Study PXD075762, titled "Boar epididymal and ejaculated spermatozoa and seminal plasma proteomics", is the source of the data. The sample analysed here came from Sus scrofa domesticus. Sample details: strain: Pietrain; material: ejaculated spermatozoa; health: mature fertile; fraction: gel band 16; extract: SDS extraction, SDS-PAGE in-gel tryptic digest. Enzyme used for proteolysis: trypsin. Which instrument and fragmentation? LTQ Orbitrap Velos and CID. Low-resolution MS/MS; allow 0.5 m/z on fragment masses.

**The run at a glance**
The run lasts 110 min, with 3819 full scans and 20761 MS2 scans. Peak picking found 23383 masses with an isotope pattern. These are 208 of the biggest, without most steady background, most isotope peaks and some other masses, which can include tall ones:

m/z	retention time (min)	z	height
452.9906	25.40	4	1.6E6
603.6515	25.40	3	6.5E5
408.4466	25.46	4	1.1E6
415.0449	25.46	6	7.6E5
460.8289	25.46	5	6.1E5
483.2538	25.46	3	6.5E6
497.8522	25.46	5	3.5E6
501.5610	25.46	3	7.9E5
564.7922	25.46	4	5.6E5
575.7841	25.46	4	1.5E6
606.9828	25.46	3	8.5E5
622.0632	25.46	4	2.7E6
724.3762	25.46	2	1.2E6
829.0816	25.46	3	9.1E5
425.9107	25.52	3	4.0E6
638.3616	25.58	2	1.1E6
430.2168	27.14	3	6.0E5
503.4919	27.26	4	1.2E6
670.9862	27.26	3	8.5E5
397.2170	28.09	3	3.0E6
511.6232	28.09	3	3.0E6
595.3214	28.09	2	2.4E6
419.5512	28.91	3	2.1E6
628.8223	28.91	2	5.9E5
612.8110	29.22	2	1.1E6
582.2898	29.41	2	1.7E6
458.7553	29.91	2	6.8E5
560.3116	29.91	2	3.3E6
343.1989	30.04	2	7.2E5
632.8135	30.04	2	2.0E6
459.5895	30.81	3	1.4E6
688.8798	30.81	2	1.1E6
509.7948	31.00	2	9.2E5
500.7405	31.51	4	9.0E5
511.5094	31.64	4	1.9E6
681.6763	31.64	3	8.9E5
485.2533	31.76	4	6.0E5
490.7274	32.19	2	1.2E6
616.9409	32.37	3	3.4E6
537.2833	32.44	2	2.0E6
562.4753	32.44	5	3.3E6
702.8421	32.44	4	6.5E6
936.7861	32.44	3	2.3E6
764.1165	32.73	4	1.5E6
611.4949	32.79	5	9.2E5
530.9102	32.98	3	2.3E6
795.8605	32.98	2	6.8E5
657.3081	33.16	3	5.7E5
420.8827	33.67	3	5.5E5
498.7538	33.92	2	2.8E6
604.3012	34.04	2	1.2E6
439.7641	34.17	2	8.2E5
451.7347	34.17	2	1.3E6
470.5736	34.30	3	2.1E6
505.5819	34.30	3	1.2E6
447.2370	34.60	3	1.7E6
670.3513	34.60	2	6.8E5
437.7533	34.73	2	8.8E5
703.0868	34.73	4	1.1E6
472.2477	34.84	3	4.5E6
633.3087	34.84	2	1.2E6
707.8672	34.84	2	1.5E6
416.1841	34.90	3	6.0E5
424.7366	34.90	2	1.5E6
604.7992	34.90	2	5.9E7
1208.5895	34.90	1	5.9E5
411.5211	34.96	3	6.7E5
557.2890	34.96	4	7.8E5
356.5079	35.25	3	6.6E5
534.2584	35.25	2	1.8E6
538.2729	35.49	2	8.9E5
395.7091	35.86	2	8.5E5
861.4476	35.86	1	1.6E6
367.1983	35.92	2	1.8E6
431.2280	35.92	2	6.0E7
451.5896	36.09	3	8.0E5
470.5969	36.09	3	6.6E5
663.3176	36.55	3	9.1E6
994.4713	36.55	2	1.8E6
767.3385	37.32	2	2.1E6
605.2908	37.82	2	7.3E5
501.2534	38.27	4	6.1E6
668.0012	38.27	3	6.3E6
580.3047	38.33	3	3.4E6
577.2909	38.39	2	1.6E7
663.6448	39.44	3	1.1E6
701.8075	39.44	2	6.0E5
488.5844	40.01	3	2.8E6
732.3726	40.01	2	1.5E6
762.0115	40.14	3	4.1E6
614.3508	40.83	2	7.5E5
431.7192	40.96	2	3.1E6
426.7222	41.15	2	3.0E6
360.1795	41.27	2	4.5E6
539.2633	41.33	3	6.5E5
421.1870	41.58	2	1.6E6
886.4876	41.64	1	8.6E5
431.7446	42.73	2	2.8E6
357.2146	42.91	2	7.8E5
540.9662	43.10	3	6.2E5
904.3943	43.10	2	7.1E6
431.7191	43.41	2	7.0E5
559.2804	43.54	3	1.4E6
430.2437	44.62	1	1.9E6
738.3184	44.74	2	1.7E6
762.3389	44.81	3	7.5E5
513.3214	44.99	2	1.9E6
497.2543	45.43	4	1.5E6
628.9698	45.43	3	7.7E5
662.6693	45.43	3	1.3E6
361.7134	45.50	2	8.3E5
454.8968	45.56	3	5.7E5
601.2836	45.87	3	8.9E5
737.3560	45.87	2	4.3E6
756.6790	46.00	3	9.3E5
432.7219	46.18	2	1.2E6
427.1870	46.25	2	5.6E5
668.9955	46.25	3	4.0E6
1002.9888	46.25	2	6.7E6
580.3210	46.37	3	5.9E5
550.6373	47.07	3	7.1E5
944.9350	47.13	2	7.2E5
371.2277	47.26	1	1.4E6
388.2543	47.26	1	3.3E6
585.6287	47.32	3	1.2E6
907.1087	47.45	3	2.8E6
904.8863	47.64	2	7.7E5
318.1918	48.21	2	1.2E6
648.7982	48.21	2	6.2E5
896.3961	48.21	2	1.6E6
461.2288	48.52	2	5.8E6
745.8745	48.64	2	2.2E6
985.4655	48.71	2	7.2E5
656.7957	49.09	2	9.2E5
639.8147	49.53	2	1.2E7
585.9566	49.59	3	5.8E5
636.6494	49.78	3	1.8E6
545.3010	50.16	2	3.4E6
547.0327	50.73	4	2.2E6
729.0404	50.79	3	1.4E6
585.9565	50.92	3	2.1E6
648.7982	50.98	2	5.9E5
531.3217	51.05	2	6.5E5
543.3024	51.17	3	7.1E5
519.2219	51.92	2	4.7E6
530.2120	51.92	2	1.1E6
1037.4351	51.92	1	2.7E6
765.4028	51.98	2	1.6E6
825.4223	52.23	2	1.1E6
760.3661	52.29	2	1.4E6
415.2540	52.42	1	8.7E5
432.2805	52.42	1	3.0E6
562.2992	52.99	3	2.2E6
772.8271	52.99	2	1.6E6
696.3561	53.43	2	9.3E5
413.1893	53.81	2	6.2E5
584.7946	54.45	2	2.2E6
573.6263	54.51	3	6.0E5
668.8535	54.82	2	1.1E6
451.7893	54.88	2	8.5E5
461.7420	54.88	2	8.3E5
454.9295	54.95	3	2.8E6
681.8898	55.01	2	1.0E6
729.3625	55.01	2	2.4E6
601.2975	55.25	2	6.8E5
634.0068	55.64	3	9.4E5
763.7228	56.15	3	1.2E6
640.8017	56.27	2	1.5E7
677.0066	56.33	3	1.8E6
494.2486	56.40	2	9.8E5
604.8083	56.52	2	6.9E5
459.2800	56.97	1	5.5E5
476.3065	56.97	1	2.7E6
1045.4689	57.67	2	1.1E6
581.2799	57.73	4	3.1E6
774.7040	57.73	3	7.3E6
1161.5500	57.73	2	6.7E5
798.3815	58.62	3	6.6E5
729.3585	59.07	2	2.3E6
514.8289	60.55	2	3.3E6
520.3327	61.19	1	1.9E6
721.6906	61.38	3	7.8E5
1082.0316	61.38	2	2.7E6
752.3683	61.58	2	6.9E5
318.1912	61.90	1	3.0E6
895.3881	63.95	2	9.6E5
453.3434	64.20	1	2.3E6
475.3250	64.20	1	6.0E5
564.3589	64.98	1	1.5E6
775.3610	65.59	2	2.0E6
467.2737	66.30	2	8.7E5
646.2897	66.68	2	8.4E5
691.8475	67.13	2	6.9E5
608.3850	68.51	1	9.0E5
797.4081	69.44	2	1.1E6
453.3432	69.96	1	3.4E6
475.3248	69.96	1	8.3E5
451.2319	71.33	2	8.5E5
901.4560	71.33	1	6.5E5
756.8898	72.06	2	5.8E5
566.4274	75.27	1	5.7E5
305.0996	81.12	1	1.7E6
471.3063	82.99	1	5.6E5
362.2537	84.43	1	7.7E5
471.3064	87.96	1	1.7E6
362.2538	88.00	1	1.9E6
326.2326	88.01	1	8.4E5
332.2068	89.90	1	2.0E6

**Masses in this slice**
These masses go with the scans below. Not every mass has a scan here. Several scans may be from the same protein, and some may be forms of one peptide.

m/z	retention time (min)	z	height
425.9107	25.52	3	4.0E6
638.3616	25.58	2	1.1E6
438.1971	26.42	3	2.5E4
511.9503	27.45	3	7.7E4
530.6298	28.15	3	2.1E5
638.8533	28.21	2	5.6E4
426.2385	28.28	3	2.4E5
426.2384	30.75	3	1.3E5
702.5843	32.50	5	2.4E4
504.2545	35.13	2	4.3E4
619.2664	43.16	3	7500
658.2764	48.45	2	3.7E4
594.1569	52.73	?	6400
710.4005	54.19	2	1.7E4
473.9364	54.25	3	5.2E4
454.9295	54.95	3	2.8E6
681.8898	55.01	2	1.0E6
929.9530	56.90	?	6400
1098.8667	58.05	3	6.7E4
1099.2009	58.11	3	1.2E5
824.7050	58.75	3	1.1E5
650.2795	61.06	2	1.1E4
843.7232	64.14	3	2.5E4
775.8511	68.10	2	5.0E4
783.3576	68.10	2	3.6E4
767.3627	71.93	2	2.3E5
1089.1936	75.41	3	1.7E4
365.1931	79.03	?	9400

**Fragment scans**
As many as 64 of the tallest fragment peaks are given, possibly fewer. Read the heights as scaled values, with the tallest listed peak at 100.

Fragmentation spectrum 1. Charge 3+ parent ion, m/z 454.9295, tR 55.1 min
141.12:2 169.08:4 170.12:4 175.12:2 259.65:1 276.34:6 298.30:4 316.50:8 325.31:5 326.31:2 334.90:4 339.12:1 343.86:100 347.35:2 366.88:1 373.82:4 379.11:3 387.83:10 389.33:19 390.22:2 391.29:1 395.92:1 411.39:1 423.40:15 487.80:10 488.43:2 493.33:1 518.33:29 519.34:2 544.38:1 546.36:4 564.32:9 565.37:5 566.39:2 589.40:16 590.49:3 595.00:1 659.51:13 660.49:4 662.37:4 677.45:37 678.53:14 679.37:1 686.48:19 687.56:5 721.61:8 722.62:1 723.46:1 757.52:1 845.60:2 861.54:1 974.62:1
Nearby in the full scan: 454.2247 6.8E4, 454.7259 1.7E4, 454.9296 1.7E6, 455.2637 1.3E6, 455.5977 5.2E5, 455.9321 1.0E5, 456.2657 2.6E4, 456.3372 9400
Peak identities:
343.86  y6(2+)
677.45  b6
518.33  y4
389.33  y3
686.48  y6
589.40  y5
423.40  b8(2+)
678.53  b6 isotope
659.51  b6-H2O
487.80  b9(2+)
387.83  b7(2+)
564.32  b5
276.34  y2
687.56  y6 isotope
660.49  b6-H2O isotope
546.36  b5-H2O
334.90  y6-H2O(2+)
590.49  y5 isotope
519.34  y4 isotope
845.60  b8
390.22  y3 isotope
175.12  y1
974.62  b9
Proposed peptides:
* ELHLAIPAEITR (very strong)
From: IZUMO family member 4 (A0A4X1VU45)

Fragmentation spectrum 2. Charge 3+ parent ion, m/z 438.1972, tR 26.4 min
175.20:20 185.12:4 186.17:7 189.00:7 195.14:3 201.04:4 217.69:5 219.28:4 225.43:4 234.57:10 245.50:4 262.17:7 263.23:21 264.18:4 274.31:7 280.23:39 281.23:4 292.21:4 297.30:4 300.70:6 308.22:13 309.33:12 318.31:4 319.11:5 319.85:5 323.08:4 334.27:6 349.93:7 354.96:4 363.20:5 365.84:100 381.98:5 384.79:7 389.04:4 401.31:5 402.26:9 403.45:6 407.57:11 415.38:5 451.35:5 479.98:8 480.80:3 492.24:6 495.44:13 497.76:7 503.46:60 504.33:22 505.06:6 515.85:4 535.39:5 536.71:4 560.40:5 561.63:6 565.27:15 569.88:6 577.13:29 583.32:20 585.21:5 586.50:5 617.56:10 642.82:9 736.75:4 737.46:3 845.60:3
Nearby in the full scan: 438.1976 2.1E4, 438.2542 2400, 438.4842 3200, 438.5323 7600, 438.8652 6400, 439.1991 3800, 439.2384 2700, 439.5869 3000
Peak identities:
365.84  y6(2+)
503.46  y8(2+)
280.23  a2
577.13  y9(2+)
583.32  b4
175.20  y1
565.27  b4-H2O
308.22  b2
617.56  y5
560.40  y4
845.60  y7
Proposed peptides:
* C[Carbamidomethyl]FC[Carbamidomethyl]DLGKQER (very strong)
From: Thrombospondin type 1 domain containing 8 (A0A8D0T1I1)

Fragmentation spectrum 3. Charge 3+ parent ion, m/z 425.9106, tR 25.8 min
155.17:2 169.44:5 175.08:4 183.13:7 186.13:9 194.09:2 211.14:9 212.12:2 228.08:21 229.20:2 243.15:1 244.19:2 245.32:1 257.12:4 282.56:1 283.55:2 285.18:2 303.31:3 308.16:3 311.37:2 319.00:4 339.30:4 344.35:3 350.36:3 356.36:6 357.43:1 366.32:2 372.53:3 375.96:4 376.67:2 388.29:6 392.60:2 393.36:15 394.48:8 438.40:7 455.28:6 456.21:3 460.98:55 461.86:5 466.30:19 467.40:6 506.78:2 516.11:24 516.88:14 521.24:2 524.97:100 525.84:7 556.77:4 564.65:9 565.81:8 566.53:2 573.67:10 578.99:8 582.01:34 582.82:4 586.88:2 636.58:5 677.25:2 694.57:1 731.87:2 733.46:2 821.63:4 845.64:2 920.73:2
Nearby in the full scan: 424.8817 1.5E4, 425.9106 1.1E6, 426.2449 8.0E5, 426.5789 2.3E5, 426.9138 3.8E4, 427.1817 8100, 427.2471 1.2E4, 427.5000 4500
Peak identities:
524.97  y9(2+)
460.98  y8(2+)
582.01  y10(2+)
516.11  y9-H2O(2+) or y9-NH3(2+)
228.08  b2
466.30  y3
573.67  y10-NH3(2+)
211.14  b2-NH3
467.40  y3 isotope
455.28  b4
636.58  y5
175.08  y1
375.96  y6(2+)
319.00  y5(2+)
821.63  y7
303.31  y2
Proposed peptides:
* LNQVANAVYKR (very strong)
From: IZUMO family member 4 (A0A4X1VU45)

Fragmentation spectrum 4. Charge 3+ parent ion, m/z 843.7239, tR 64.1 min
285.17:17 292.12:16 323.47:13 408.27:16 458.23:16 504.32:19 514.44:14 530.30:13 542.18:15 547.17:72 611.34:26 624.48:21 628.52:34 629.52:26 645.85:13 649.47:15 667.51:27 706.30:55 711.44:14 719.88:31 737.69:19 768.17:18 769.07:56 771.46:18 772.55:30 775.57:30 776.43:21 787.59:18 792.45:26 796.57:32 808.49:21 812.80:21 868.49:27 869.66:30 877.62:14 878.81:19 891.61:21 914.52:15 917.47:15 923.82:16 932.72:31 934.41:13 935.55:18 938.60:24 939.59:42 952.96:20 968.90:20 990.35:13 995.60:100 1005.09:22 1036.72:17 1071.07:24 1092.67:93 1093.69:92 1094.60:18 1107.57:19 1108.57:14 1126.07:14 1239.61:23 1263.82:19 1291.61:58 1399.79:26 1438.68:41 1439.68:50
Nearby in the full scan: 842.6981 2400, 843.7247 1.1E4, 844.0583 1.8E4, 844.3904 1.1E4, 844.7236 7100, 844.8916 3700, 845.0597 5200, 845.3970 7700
Peak identities:
995.60  y8
1092.67  y9
547.17  y9(2+)
628.52  y5
796.57  b13(2+)
775.57  y6
667.51  b5
938.60  y7
1239.61  y10
504.32  b4
787.59  b13-H2O(2+)
768.17  b12(2+)
649.47  b5-H2O
645.85  b10(2+)
Proposed peptides:
* M[Oxidation]DQLYQGKM[Oxidation]YFPGYFPNELR (strong)
From: IZUMO family member 4 (A0A4X1VU45)

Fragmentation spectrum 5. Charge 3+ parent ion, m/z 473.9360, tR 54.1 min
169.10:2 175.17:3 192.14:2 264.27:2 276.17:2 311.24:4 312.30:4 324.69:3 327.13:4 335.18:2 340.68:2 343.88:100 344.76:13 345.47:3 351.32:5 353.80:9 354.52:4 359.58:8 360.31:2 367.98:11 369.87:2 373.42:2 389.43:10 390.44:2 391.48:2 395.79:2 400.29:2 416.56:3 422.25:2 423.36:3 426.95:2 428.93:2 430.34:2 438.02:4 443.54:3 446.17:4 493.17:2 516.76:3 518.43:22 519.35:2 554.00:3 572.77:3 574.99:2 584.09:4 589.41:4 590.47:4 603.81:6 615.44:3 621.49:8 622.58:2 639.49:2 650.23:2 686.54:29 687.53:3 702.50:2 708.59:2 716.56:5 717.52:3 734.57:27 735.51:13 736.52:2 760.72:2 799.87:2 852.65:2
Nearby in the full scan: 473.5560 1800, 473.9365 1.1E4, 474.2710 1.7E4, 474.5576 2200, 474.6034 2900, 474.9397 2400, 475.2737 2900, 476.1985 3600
Peak identities:
343.88  y6(2+)
686.54  y6
734.57  b6
518.43  y4
735.51  b6 isotope
367.98  b6(2+)
389.43  y3
621.49  b5
716.56  b6-H2O
416.56  b7(2+)
687.53  y6 isotope
175.17  y1
852.65  y8-H2O
622.58  b5 isotope
519.35  y4 isotope
390.44  y3 isotope
Proposed peptides:
* ELH[Carbamidomethyl]LAIPAEITR (weak)
* E[Carbamidomethyl]LHLAIPAEITR (very weak)
The site of the modification is ambiguous.
From: IZUMO family member 4 (A0A4X1VU45), if the peptide is right

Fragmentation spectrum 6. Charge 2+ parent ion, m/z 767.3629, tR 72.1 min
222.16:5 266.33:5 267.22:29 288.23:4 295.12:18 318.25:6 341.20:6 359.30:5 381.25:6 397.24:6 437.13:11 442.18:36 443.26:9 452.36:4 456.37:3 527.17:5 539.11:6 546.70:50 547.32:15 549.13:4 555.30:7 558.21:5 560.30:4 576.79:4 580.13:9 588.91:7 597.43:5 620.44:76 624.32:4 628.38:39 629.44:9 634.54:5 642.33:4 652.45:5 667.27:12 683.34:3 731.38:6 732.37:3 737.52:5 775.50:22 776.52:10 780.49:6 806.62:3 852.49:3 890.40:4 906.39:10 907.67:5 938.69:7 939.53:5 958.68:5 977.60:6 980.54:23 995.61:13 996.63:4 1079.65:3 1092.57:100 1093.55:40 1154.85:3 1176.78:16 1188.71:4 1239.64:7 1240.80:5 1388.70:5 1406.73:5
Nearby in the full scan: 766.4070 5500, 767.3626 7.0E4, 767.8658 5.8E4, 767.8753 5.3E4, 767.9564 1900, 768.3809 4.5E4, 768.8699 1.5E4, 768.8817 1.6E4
Relative to scan 4, this peptide measures about 995.44 Da lighter. Recurring here: scan 4's y5, y6, y8, y9, y9(2+) and y10.
Peak identities:
1092.57  y9
620.44  y10(2+)
546.70  y9(2+)
1093.55  y9 isotope
628.38  y5
442.18  b3
267.22  a2
775.50  y6
295.12  b2
995.61  y8
776.52  y6 isotope
906.39  b7
443.26  b3 isotope
629.44  y5 isotope
1239.64  y10
977.60  y8-H2O
539.11  b4
731.38  a6
1240.80  y10 isotope
996.63  y8 isotope
288.23  y2
Proposed peptides:
* MYFPGYFPNELR (very strong)
From: IZUMO family member 4 (A0A4X1VU45)

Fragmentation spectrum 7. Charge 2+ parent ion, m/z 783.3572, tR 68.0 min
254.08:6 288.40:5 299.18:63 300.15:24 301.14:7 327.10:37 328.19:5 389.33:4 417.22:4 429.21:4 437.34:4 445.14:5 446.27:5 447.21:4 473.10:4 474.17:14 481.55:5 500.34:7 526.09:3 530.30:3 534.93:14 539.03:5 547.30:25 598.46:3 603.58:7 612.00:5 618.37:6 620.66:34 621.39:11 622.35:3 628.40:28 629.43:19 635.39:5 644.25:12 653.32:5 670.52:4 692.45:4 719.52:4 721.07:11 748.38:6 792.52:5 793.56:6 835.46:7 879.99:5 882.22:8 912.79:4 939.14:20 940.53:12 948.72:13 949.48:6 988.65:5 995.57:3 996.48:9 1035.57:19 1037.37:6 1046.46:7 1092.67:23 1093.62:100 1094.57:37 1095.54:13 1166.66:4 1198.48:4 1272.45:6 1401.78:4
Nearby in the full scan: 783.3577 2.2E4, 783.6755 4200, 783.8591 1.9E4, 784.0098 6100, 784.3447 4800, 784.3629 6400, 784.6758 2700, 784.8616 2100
Relative to scan 6, the neutral mass is about 31.99 Da heavier. Recurring here: scan 6's y2, y8, y9 and y10(2+). Moved by the same mass: that scan's b2 to 327.10, b3 to 474.17.
Peak identities:
299.18  a2
327.10  b2
620.66  y10(2+)
628.40  y5 or b5
1092.67  y9
1035.57  b8
474.17  b3
446.27  a3
288.40  y2
417.22  y3
995.57  y8
Proposed peptides:
* M[Dioxidation]YFPGYFPNELR (strong)
From: IZUMO family member 4 (A0A4X1VU45)

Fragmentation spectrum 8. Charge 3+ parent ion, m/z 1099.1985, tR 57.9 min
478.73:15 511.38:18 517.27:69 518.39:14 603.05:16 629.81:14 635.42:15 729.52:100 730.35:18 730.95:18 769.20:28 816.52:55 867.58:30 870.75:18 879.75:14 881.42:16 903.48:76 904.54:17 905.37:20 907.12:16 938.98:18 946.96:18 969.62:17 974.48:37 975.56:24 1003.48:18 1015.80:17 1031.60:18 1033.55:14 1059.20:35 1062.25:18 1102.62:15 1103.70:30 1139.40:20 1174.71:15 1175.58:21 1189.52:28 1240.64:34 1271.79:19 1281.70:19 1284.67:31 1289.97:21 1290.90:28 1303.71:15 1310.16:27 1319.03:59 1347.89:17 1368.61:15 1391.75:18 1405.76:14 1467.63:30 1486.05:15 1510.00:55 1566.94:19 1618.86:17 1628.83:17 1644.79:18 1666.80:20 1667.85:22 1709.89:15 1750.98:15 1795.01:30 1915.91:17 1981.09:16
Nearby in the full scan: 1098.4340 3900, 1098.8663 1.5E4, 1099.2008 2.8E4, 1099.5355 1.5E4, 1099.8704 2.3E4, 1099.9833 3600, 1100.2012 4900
Peak identities:
729.52  y6
903.48  y8
517.27  y4
1319.03  y25(2+)
816.52  y7
974.48  y9
1240.64  b24(2+)
1103.70  y10
1290.90  y24(2+)
1310.16  y25-H2O(2+)
975.56  y9 isotope
1281.70  y24-H2O(2+)
1566.94  y30(2+)
730.35  y6 isotope
1031.60  a11
904.54  y8 isotope
1628.83  y15
1368.61  y26(2+)
1174.71  y11
518.39  y4 isotope
Proposed peptides:
* YLSPVVGGSQAQHLDN[Deamidated]PELDAEASSPDLQTR (very weak)
* YLSPVVGGSQAQ[Deamidated]HLDNPELDAEASSPDLQTR (very weak)
* YLSPVVGGSQAQHLDNPELDAEASSPDLQTR with an M+1 precursor (very weak)
* YLSPVVGGSQ[Deamidated]AQHLDNPELDAEASSPDLQTR (very weak)
From: Glypican 2 (GPC2, A0A8D0QZT8)

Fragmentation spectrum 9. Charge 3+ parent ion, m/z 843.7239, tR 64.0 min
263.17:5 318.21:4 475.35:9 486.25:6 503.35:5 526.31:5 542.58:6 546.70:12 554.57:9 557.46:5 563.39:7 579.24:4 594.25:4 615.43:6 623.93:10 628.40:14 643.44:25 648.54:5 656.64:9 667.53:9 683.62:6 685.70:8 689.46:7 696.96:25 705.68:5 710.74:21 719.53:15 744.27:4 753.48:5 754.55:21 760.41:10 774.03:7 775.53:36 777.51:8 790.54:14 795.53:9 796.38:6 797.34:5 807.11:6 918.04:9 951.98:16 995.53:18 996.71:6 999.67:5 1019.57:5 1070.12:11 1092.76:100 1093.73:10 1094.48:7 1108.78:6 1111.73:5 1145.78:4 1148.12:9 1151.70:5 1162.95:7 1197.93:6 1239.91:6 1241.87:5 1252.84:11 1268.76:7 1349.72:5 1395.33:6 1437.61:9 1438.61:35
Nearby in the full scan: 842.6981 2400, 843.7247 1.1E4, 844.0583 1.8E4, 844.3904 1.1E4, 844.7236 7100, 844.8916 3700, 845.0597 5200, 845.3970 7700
Same precursor as scan 4 and at about the same time. Shared peaks include that scan's b5, y5, y6, y8, y9 and y10.
Peak identities:
1092.76  y9
775.53  y6
995.53  y8
719.53  b11(2+)
628.40  y5
1070.12  y17(2+)
1093.73  y9 isotope
1437.61  b11
795.53  b6
667.53  b5
777.51  b6-H2O
996.71  y8 isotope
486.25  b4-H2O
1239.91  y10
263.17  b2
579.24  y14(3+)
Proposed peptides:
* M[Oxidation]DQLYQGKM[Oxidation]YFPGYFPNELR (very strong)
From: IZUMO family member 4 (A0A4X1VU45)

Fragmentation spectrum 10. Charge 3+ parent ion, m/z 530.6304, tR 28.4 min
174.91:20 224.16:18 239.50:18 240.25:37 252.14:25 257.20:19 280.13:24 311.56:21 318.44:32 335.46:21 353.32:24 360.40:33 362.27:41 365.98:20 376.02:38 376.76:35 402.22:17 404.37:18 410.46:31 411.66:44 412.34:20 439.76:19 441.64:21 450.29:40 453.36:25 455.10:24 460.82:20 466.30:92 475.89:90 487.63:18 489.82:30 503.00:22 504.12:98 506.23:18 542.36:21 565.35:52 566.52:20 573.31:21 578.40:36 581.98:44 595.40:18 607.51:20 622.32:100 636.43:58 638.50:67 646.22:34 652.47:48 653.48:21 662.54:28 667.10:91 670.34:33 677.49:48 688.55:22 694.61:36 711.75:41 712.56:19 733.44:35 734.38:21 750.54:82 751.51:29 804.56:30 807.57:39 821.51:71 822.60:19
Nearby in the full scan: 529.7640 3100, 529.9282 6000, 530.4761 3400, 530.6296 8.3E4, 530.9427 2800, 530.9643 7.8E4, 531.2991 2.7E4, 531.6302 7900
Relative to scan 3, this peptide measures about 314.16 Da heavier. The peaks in common include that scan's y3, y5, y6(2+), y7, y8(2+) and y10(2+). Moved by the same mass: scan 3's b2 to 542.36 (b4 here).
Peak identities:
466.30  y3
750.54  y6
821.51  y7
638.50  y11(2+)
636.43  y5
565.35  y4
411.66  y7(2+) or b7-H2O(2+)
581.98  y10(2+)
376.02  y6(2+)
670.34  b5
751.51  y6 isotope
542.36  b4
566.52  y4 isotope
460.82  y8(2+)
822.60  y7 isotope
Proposed peptides:
* EK[Carbamidomethyl]LNQVANAVYKR (weak)
* E[Carbamidomethyl]KLNQVANAVYKR (very weak)
The site of the modification is ambiguous.
From: IZUMO family member 4 (A0A4X1VU45), if the peptide is right

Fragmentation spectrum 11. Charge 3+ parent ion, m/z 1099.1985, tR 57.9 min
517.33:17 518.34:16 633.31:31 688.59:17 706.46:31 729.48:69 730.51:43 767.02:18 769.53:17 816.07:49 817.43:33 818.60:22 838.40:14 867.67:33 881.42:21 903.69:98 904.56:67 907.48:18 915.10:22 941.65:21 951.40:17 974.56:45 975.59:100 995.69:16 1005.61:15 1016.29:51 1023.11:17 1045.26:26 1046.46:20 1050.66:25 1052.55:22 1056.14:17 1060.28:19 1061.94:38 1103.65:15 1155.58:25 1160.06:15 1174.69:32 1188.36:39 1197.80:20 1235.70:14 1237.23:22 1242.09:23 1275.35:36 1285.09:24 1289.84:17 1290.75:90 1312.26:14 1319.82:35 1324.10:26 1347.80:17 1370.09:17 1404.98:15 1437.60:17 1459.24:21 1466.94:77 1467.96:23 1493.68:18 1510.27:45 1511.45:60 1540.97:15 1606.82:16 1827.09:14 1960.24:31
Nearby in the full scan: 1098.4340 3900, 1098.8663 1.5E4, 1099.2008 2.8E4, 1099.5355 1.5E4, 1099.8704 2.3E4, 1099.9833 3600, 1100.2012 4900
Peak identities:
903.69  y8
1290.75  y24(2+)
1466.94  y28(2+)
729.48  y6
904.56  y8 isotope
974.56  y9
1510.27  y29(2+)
730.51  y6 isotope
1188.36  b23-H2O(2+) or b12
1061.94  b20(2+)
1275.35  b25-H2O(2+)
1174.69  y11
1045.26  y30(3+)
1052.55  b20-H2O(2+)
517.33  y4
1289.84  y12
1103.65  y10
Proposed peptides:
* YLSPVVGGSQ[Deamidated]AQHLDNPELDAEASSPDLQTR (very weak)
* YLSPVVGGSQAQ[Deamidated]HLDNPELDAEASSPDLQTR (very weak)
* YLSPVVGGSQAQHLDN[Deamidated]PELDAEASSPDLQTR (very weak)
The site of the modification is ambiguous.
From: Glypican 2 (GPC2, A0A8D0QZT8), if the peptide is right

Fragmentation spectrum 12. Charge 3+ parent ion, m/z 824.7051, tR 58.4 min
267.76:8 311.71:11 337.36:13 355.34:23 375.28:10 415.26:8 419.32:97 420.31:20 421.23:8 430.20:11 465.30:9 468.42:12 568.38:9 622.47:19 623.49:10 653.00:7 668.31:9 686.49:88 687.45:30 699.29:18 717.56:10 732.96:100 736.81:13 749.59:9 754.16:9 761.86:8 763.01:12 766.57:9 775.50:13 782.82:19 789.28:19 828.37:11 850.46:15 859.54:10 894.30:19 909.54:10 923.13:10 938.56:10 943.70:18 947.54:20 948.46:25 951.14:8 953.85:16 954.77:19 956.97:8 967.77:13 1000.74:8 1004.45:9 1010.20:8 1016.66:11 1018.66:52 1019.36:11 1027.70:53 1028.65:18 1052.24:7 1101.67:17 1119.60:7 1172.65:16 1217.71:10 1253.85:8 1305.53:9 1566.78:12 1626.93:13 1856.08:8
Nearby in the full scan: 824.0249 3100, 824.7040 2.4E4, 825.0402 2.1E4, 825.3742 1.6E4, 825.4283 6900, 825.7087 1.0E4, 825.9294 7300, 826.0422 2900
Peak identities:
419.32  y3
686.49  y6
1027.70  b18(2+)
1018.66  y9
687.45  y6 isotope
947.54  y8
420.31  y3 isotope
894.30  b15(2+)
782.82  y14(2+)
1626.93  b14
375.28  b6(2+)
909.54  b7
749.59  b6
Proposed peptides:
* VKDC[Carbamidomethyl]VFC[Carbamidomethyl]ELTDSATC[Carbamidomethyl]PGIPM[Oxidation]R (moderate)
* VKDC[Carbamidomethyl]VFC[Carbamidomethyl]ELTDSATC[Carbamidomethyl]PGIP[Oxidation]MR (very weak)
The site of the modification is ambiguous.
From: Sperm acrosome associated 4 (SPACA4, D5K890)

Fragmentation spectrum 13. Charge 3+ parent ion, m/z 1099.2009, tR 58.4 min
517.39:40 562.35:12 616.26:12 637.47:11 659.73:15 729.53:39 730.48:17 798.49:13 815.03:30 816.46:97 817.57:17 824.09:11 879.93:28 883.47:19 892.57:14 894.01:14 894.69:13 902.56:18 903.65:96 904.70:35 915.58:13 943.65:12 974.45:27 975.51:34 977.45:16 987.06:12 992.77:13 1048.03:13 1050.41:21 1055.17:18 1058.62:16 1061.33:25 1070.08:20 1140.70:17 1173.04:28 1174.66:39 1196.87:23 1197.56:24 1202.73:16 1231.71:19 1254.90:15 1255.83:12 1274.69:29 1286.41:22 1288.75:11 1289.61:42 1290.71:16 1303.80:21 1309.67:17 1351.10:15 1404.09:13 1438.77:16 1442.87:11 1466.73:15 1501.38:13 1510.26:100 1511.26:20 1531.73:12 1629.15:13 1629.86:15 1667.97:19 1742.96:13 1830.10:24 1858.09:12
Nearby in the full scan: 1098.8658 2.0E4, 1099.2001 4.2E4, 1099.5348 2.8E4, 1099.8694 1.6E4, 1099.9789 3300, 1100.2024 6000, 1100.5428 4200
Peak identities:
1510.26  y29(2+)
816.46  y7
903.65  y8
1289.61  y12
517.39  y4
729.53  y6
1174.66  y11
904.70  y8 isotope
815.03  y15(2+)
879.93  y25(3+)
974.45  y9
1197.56  b23(2+)
1231.71  b24-H2O(2+)
1667.97  b16
1055.17  y19(2+)
730.48  y6 isotope
817.57  y7 isotope
1466.73  y28(2+)
798.49  y7-H2O
1531.73  y14
Proposed peptides:
* YLSPVVGGSQAQHLDN[Deamidated]PELDAEASSPDLQTR (weak)
* YLSPVVGGSQAQ[Deamidated]HLDNPELDAEASSPDLQTR (very weak)
* YLSPVVGGSQ[Deamidated]AQHLDNPELDAEASSPDLQTR (very weak)
* YLSPVVGGSQAQHLDNPELDAEASSPDLQTR with an M+1 precursor (very weak)
From: Glypican 2 (GPC2, A0A8D0QZT8)

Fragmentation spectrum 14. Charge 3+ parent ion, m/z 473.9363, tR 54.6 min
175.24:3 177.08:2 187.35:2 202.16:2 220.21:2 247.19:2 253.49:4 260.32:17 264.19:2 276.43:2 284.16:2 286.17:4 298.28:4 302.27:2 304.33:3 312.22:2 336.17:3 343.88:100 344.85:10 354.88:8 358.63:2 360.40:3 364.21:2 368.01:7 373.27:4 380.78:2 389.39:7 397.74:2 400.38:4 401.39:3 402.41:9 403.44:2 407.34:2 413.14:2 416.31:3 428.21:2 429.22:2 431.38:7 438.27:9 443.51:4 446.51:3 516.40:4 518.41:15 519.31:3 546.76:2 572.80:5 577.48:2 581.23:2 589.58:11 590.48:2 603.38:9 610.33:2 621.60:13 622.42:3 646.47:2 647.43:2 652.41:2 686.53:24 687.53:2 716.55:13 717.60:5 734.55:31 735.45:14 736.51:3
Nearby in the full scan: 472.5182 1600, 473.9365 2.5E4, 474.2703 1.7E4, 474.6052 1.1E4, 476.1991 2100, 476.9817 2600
Compared with scan 1, this peptide measures about 57.02 Da heavier. The peaks in common include that scan's y1, y3, y4, y6 and y6(2+). Moved by the same mass, divided by the ion's charge: scan 1's b5 to 621.60, b6 to 734.55, b9(2+) to 516.40.
Peak identities:
343.88  y6(2+)
734.55  b6
686.53  y6
518.41  y4
735.45  b6 isotope
716.55  b6-H2O
621.60  b5
589.58  y10(2+) or y5
603.38  b5-H2O
368.01  b6(2+)
389.39  y3
717.60  b6-H2O isotope
400.38  y7(2+)
516.40  b9(2+)
622.42  b5 isotope
175.24  y1
519.31  y4 isotope
687.53  y6 isotope
Proposed peptides:
* ELH[Carbamidomethyl]LAIPAEITR (weak)
* E[Carbamidomethyl]LHLAIPAEITR (very weak)
The site of the modification is ambiguous.
From: IZUMO family member 4 (A0A4X1VU45), if the peptide is right

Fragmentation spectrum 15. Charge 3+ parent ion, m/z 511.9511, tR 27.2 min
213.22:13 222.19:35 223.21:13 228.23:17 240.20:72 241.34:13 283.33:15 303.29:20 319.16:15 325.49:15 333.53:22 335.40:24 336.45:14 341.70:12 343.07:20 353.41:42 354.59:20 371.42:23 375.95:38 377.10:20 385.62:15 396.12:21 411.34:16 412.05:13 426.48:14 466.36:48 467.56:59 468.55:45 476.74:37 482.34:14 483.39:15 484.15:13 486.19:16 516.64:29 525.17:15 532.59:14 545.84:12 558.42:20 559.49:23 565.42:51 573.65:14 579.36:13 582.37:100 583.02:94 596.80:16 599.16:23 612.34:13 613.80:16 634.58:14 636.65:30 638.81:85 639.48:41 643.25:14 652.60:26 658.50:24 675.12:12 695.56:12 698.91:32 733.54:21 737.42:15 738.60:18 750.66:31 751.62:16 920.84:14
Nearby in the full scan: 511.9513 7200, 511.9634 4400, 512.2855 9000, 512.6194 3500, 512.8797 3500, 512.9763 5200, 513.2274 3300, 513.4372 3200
Compared with scan 3, the neutral mass is about 258.12 Da heavier. The peaks in common include scan 3's y2, y3, y5, y6(2+), y9(2+) and y10(2+).
Peak identities:
582.37  y10(2+)
638.81  y11(2+)
240.20  b2-H2O
565.42  y4
466.36  y3
353.41  b3-H2O
375.95  y6(2+)
750.66  y6
636.65  y5
371.42  b3
303.29  y2
411.34  y7(2+)
751.62  y6 isotope
525.17  y9(2+)
920.84  y8
Proposed peptides:
* EKLN[Deamidated]QVANAVYKR (moderate)
* EKLNQ[Deamidated]VANAVYKR (very weak)
* EKLNQVAN[Deamidated]AVYKR (very weak)
The site of the modification is ambiguous.
From: IZUMO family member 4 (A0A4X1VU45)

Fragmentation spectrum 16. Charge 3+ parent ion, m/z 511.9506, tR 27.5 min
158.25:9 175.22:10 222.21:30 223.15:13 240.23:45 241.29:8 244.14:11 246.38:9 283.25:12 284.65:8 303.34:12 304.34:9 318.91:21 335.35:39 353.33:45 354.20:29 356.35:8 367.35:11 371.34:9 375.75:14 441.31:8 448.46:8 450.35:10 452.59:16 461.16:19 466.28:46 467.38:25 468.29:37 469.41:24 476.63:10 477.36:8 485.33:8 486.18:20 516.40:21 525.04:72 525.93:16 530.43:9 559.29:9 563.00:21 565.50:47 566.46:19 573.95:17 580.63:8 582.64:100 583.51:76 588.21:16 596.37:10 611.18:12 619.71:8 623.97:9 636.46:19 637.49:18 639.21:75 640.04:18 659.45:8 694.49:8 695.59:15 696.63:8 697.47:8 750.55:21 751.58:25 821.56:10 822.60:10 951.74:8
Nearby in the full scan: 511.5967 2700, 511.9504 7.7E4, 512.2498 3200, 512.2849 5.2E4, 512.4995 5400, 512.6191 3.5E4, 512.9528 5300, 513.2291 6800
Compared with scan 3, this peptide measures about 258.12 Da heavier. Shared peaks include that scan's y2, y3, y5, y5(2+), y6(2+), y7, y8(2+) and y9(2+). Shifted by that mass: scan 3's b2 to 486.18 (b4 here).
Peak identities:
582.64  y10(2+)
639.21  y11(2+)
525.04  y9(2+)
565.50  y4
466.28  y3
240.23  b2-H2O
353.33  b3-H2O
468.29  b4-H2O
750.55  y6
318.91  y5(2+)
486.18  b4
566.46  y4 isotope
636.46  y5
461.16  y8(2+)
375.75  y6(2+)
303.34  y2
283.25  y4(2+)
175.22  y1
821.56  y7
596.37  b5-H2O
371.34  b3
485.33  b9(2+)
951.74  b9-H2O
Proposed peptides:
* EKLN[Deamidated]QVANAVYKR (moderate)
* EKLNQ[Deamidated]VANAVYKR (very weak)
* EKLNQVAN[Deamidated]AVYKR (very weak)
The site of the modification is ambiguous.
From: IZUMO family member 4 (A0A4X1VU45)

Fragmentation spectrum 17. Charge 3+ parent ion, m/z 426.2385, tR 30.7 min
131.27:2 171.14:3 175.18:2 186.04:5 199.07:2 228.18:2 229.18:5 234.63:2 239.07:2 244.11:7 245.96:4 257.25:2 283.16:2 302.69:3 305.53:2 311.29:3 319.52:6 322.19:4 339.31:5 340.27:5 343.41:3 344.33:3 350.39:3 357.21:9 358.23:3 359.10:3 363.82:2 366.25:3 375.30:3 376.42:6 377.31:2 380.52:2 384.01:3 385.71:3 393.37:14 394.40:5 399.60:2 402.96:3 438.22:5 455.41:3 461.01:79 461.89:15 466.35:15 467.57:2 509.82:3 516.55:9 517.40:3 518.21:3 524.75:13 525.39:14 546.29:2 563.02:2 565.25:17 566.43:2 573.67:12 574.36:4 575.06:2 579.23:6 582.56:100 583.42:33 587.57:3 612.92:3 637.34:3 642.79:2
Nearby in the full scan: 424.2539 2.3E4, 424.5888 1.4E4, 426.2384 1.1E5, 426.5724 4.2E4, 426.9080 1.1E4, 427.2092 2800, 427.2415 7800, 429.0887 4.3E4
Compared with scan 3, the neutral mass is about 0.98 Da heavier. Shared peaks include that scan's y1, y3, y8(2+) and y9(2+).
Peak identities:
582.56  y10(2+)
461.01  y8(2+)
565.25  y4
466.35  y3
524.75  y9(2+)
516.55  y9-NH3(2+)
357.21  b3
229.18  b2
175.18  y1
566.43  y4 isotope
Proposed peptides:
* LN[Deamidated]QVANAVYKR (moderate)
* LNQ[Deamidated]VANAVYKR (very weak)
* LNQVAN[Deamidated]AVYKR (very weak)
The site of the modification is ambiguous.
From: IZUMO family member 4 (A0A4X1VU45)

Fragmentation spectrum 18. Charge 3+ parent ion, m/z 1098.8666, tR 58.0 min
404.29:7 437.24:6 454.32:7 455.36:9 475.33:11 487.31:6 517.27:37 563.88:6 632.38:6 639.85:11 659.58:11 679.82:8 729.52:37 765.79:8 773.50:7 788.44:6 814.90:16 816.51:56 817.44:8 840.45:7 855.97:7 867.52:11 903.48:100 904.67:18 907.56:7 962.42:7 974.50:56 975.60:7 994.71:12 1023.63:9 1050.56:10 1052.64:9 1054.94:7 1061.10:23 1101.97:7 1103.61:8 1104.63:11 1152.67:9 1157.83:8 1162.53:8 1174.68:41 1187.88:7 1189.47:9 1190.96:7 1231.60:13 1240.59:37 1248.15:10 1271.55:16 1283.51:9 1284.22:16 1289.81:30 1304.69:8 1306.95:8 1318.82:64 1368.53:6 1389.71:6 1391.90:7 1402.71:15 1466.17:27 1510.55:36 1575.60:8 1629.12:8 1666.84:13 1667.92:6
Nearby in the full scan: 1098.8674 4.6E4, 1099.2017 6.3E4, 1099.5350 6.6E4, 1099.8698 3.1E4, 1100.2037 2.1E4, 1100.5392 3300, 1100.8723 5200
Peak identities:
903.48  y8
1318.82  y25(2+)
816.51  y7
974.50  y9
1174.68  y11
517.27  y4
729.52  y6
1510.55  b29(2+)
1289.81  y12 or y24(2+)
1466.17  y28(2+)
1061.10  b20(2+)
904.67  y8 isotope
814.90  y15(2+)
1271.55  y12-H2O
1402.71  y13
1666.84  b16
994.71  b19-H2O(2+)
1283.51  b25(2+)
1103.61  y10
817.44  y7 isotope
975.60  y9 isotope
404.29  y3
773.50  b8
1667.92  b16 isotope
1389.71  b27(2+)
632.38  y5
Proposed peptides:
* YLSPVVGGSQAQHLDNPELDAEASSPDLQTR (very strong)
From: Glypican 2 (GPC2, A0A8D0QZT8)

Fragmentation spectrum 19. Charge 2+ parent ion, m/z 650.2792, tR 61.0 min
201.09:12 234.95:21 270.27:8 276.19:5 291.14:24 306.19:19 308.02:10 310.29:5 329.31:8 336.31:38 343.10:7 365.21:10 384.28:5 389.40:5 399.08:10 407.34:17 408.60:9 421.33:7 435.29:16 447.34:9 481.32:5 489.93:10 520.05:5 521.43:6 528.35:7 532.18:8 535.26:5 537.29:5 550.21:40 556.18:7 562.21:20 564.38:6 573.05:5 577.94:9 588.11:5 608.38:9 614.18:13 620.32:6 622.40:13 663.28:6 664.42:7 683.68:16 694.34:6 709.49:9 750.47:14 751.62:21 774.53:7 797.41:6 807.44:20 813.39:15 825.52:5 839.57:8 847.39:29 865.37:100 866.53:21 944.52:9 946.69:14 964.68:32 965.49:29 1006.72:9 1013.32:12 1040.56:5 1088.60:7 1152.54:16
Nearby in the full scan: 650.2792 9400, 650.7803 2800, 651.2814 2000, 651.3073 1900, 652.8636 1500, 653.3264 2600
Peak identities:
865.37  y7
550.21  y4 or b5
336.31  b3
964.68  y8
847.39  y7-H2O
866.53  y7 isotope
306.19  y2
407.34  a4
435.29  b4
750.47  y6 or b7
308.02  a3
532.18  b5-H2O or y4-H2O
421.33  y3
564.38  y9(2+)
663.28  y5
620.32  b6-NH3
Proposed peptides:
* N[Deamidated]GYVDSIEDMR (strong)
From: Epididymal protein 3B (E3, Q8MI70)

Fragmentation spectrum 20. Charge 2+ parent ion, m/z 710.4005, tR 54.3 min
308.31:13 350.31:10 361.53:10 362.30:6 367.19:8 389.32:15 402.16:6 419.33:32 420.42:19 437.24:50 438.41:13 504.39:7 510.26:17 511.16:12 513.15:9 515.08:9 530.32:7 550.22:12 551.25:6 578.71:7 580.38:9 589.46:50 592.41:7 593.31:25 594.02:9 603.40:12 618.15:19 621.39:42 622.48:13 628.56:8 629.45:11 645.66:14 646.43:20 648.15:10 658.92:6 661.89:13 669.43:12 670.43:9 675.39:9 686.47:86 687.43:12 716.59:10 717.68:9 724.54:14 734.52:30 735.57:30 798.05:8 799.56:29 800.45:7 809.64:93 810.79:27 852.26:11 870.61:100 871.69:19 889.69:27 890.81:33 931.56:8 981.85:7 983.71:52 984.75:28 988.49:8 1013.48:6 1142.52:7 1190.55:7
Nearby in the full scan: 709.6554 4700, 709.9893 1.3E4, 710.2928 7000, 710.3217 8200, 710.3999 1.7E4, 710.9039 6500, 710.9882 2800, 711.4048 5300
Against scan 1, this peptide measures about 57.02 Da heavier. Shared peaks include that scan's y3, y5 and y6. Shifted by that mass: that scan's b5 to 621.39, b6 to 734.52.
Peak identities:
870.61  y8
686.47  y6
983.71  y9
437.24  b3
589.46  y5
621.39  b5
419.33  b3-H2O
734.52  b6
799.56  y7
984.75  y9 isotope
871.69  y8 isotope
389.32  y3
622.48  b5 isotope
438.41  b3 isotope
603.40  b5-H2O
687.43  y6 isotope
669.43  y6-NH3
800.45  y7 isotope
1013.48  b9-H2O
Proposed peptides:
* ELH[Carbamidomethyl]LAIPAEITR (moderate)
From: IZUMO family member 4 (A0A4X1VU45), if the peptide is right

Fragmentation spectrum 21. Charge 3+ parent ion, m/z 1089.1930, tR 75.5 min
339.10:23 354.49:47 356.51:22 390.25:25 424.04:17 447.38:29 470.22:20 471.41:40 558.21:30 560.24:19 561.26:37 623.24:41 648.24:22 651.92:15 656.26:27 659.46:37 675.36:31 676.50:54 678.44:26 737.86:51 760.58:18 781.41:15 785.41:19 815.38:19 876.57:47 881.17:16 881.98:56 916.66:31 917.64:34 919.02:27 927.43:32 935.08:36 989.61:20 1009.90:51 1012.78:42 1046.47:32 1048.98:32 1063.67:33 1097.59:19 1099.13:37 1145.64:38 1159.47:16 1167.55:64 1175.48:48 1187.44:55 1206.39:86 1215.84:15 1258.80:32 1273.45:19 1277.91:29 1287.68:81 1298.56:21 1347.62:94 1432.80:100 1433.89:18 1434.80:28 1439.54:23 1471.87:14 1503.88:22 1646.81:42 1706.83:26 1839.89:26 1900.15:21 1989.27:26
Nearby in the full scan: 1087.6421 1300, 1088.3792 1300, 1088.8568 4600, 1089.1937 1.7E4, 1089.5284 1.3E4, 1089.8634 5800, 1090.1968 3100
Peak identities:
881.98  b16(2+)
737.86  b13(2+)
1175.48  b21(2+)
471.41  b4
917.64  b17(2+) or b8
1046.47  y19(2+)
916.66  y8
675.36  y6
447.38  y4
656.26  b6
390.25  y3
560.24  y5
785.41  b7-H2O
1215.84  y10
781.41  b14(2+)
Proposed peptides:
* LDNQGKFNAWTAQSNSASEWLQIDLGSQR with an M+1 precursor (weak)
* LDNQGKFNAWTAQSNSASEWLQ[Deamidated]IDLGSQR (very weak)
From: Lactadherin (MFGE8, P79385), if the peptide is right

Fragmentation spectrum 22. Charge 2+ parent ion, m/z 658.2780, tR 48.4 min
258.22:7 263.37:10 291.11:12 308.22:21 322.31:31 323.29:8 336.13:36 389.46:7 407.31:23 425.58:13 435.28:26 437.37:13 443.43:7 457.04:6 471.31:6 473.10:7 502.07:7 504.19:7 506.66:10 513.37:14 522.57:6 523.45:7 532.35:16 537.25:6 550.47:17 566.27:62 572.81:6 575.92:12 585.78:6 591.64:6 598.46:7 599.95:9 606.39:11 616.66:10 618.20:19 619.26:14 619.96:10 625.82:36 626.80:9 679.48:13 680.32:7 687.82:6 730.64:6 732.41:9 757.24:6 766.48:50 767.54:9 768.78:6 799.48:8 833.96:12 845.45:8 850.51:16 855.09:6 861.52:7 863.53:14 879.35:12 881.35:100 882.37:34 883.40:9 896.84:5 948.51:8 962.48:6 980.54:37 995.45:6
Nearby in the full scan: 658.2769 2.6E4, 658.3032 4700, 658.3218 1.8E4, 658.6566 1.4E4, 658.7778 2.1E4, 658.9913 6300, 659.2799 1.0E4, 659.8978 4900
Against scan 19, this peptide measures about 16.00 Da heavier. Shared peaks include that scan's b3 and b4. Moved by the same mass: that scan's y2 to 322.31, y3 to 437.37, y5 to 679.48, y7 to 881.35, y8 to 980.54.
Peak identities:
881.35  y7
566.27  y4
766.48  y6
980.54  y8
336.13  b3
882.37  y7 isotope
322.31  y2
435.28  b4
407.31  a4
308.22  a3
550.47  b5
532.35  b5-H2O
863.53  y7-H2O
437.37  y3
679.48  y5
879.35  b8
767.54  y6 isotope
732.41  b7-H2O
680.32  y5 isotope
861.52  b8-H2O
962.48  y8-H2O
Proposed peptides:
* N[Deamidated]GYVDSIEDM[Oxidation]R (strong)
From: Epididymal protein 3B (E3, Q8MI70)

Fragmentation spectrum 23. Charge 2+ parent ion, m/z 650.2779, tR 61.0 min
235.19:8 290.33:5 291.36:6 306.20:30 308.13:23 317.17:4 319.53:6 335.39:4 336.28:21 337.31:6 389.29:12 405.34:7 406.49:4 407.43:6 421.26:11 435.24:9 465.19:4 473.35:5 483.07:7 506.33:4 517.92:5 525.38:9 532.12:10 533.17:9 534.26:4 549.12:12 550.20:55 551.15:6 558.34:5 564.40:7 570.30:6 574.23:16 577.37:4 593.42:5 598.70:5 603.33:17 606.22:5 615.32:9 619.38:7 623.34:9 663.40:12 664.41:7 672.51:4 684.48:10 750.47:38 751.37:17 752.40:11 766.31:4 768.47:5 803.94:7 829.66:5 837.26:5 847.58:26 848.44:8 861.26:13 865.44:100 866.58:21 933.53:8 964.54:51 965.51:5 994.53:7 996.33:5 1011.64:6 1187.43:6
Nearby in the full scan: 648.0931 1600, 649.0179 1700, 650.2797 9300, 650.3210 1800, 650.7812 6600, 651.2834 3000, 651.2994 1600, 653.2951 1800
Same precursor as scan 19 and at about the same time. Shared peaks include that scan's b3, b4, y2, y3, y5, y7, y8 and y9(2+).
Peak identities:
865.44  y7
550.20  y4 or b5
964.54  y8
750.47  y6
306.20  y2
308.13  a3
866.58  y7 isotope
336.28  b3
751.37  y6 isotope
663.40  y5
421.26  y3
435.24  b4
564.40  y9(2+)
994.53  b9
664.41  y5 isotope
619.38  b6-H2O
965.51  y8 isotope
Proposed peptides:
* N[Deamidated]GYVDSIEDMR (strong)
From: Epididymal protein 3B (E3, Q8MI70)

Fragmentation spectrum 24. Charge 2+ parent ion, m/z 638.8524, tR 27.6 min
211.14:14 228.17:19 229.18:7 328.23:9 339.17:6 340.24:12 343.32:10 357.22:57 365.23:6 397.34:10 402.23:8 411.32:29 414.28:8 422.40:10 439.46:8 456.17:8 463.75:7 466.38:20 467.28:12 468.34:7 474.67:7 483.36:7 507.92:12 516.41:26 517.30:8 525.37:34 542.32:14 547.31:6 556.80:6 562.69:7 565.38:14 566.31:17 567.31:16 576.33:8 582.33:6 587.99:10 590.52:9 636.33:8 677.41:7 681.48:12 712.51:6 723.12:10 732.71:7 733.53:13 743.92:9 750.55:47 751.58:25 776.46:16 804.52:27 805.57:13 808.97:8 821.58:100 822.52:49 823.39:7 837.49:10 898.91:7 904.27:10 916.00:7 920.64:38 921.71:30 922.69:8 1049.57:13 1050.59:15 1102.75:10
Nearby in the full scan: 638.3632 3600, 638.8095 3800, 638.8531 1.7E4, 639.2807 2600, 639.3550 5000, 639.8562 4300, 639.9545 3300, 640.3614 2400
Relative to scan 3, the neutral mass is about 0.98 Da heavier. The peaks in common include scan 3's b2, y3, y5, y7, y9(2+) and y10(2+).
Peak identities:
821.58  y7
357.22  b3
822.52  y7 isotope
750.55  y6
920.64  y8
525.37  y9(2+)
411.32  y7(2+)
804.52  y7-NH3
751.58  y6 isotope
466.38  y3
228.17  b2
211.14  b2-NH3
565.38  y4
805.57  y7-NH3 isotope
1049.57  y9
340.24  b3-NH3
1102.75  b10
636.33  y5
456.17  b4
582.33  y10(2+)
712.51  b7
339.17  b3-H2O
547.31  y4-H2O
Proposed peptides:
* LNQ[Deamidated]VANAVYKR (very strong)
From: IZUMO family member 4 (A0A4X1VU45)

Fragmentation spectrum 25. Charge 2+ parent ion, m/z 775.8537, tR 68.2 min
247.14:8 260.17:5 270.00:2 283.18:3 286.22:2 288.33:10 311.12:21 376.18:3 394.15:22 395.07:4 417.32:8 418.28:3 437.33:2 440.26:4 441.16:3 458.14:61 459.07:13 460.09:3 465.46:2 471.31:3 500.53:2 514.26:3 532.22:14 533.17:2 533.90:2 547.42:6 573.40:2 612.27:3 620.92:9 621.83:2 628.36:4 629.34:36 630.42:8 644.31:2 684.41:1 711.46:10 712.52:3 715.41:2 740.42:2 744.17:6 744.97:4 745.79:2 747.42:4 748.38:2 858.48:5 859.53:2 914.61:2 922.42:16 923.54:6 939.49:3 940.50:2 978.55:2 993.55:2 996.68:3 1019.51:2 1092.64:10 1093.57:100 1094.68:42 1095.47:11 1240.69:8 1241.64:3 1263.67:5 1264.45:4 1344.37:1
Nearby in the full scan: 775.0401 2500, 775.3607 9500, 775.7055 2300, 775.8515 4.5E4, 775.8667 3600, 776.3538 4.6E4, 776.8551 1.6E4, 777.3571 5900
Relative to scan 7, the neutral mass is about 15.01 Da lighter. The peaks in common include that scan's y2, y3 and y10(2+).
Peak identities:
1093.57  y9
458.14  b3
1094.68  y9 isotope
629.34  y5
311.12  b2
922.42  b7
532.22  y4
459.07  b3 isotope
288.33  y2
620.92  y10(2+)
630.42  y5 isotope
417.32  y3
1240.69  y10
547.42  y9(2+)
923.54  b7 isotope
1263.67  b10
440.26  b3-H2O
747.42  a6
283.18  a2
939.49  y7
514.26  y4-H2O
418.28  y3 isotope
612.27  b5
1241.64  y10 isotope
978.55  y8-H2O
1019.51  b8
940.50  y7 isotope
533.17  y4 isotope
Proposed peptides:
* M[Oxidation]YFPGYFPN[Deamidated]ELR (strong)
From: IZUMO family member 4 (A0A4X1VU45)

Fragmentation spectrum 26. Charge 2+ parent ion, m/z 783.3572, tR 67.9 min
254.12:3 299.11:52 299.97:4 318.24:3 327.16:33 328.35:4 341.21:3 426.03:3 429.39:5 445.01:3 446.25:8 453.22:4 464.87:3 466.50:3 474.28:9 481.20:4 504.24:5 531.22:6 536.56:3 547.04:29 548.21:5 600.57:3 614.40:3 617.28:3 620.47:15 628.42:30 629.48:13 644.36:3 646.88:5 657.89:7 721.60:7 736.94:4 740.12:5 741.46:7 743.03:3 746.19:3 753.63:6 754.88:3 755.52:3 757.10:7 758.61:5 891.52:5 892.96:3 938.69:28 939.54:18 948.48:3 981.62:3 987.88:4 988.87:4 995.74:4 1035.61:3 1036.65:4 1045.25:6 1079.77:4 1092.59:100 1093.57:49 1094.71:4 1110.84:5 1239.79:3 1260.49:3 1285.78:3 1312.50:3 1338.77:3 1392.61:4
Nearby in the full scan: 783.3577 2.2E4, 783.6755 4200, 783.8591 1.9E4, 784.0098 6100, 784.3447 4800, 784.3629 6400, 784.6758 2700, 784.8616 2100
The same precursor as scan 7 and at about the same time. Shared peaks include scan 7's b2, b3, b8, y9 and y10(2+).
Peak identities:
1092.59  y9
299.11  a2
1093.57  y9 isotope
327.16  b2
628.42  y5 or b5
547.04  y9(2+)
938.69  y7
939.54  y7 isotope
620.47  y10(2+)
474.28  b3
446.25  a3
531.22  y4
1239.79  y10
1035.61  b8
1260.49  b10-H2O
Proposed peptides:
* M[Dioxidation]YFPGYFPNELR (strong)
From: IZUMO family member 4 (A0A4X1VU45)

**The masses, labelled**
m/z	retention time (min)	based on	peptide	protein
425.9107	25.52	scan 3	LNQVANAVYKR	IZUMO family member 4 (A0A4X1VU45)
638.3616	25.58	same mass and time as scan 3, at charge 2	LNQVANAVYKR	IZUMO family member 4 (A0A4X1VU45)
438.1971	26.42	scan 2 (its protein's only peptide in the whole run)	C[Carbamidomethyl]FC[Carbamidomethyl]DLGKQER	Thrombospondin type 1 domain containing 8 (A0A8D0T1I1) (rests on one peptide)
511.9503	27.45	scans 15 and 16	EKLN[Deamidated]QVANAVYKR (site uncertain)	IZUMO family member 4 (A0A4X1VU45)
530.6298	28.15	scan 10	EK[Carbamidomethyl]LNQVANAVYKR (uncertain)	IZUMO family member 4 (A0A4X1VU45), if the peptide is right
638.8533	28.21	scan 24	LNQ[Deamidated]VANAVYKR	IZUMO family member 4 (A0A4X1VU45)
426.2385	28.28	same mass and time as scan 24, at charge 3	LNQ[Deamidated]VANAVYKR	IZUMO family member 4 (A0A4X1VU45)
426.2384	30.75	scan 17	LN[Deamidated]QVANAVYKR (site uncertain)	IZUMO family member 4 (A0A4X1VU45)
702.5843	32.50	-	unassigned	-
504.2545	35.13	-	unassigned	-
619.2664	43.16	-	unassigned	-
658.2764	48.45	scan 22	N[Deamidated]GYVDSIEDM[Oxidation]R	Epididymal protein 3B (Q8MI70)
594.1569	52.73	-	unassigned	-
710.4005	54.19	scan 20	ELH[Carbamidomethyl]LAIPAEITR (uncertain)	IZUMO family member 4 (A0A4X1VU45), if the peptide is right
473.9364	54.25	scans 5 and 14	ELH[Carbamidomethyl]LAIPAEITR (uncertain)	IZUMO family member 4 (A0A4X1VU45), if the peptide is right
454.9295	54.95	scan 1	ELHLAIPAEITR	IZUMO family member 4 (A0A4X1VU45)
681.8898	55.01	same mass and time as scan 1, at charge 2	ELHLAIPAEITR	IZUMO family member 4 (A0A4X1VU45)
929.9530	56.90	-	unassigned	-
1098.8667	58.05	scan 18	YLSPVVGGSQAQHLDNPELDAEASSPDLQTR	GPC2
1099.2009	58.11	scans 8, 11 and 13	YLSPVVGGSQAQHLDN[Deamidated]PELDAEASSPDLQTR (modification uncertain)	GPC2
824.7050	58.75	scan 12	VKDC[Carbamidomethyl]VFC[Carbamidomethyl]ELTDSATC[Carbamidomethyl]PGIPM[Oxidation]R (site uncertain)	SPACA4
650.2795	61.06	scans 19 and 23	N[Deamidated]GYVDSIEDMR	Epididymal protein 3B (Q8MI70)
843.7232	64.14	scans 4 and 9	M[Oxidation]DQLYQGKM[Oxidation]YFPGYFPNELR	IZUMO family member 4 (A0A4X1VU45)
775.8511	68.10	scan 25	M[Oxidation]YFPGYFPN[Deamidated]ELR	IZUMO family member 4 (A0A4X1VU45)
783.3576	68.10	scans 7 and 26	M[Dioxidation]YFPGYFPNELR	IZUMO family member 4 (A0A4X1VU45)
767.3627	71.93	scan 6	MYFPGYFPNELR	IZUMO family member 4 (A0A4X1VU45)
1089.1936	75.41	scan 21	LDNQGKFNAWTAQSNSASEWLQIDLGSQR with an M+1 precursor (uncertain)	MFGE8, if the peptide is right
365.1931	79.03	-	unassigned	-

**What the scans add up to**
- Scans 1, 3, 4, 6, 7, 9, 15, 16, 17, 24, 25 and 26: 5 peptides of IZUMO family member 4 (A0A4X1VU45). These scans cover residues 113-157 of its 269 residues. Scans 5, 10, 14 and 20 may belong here too.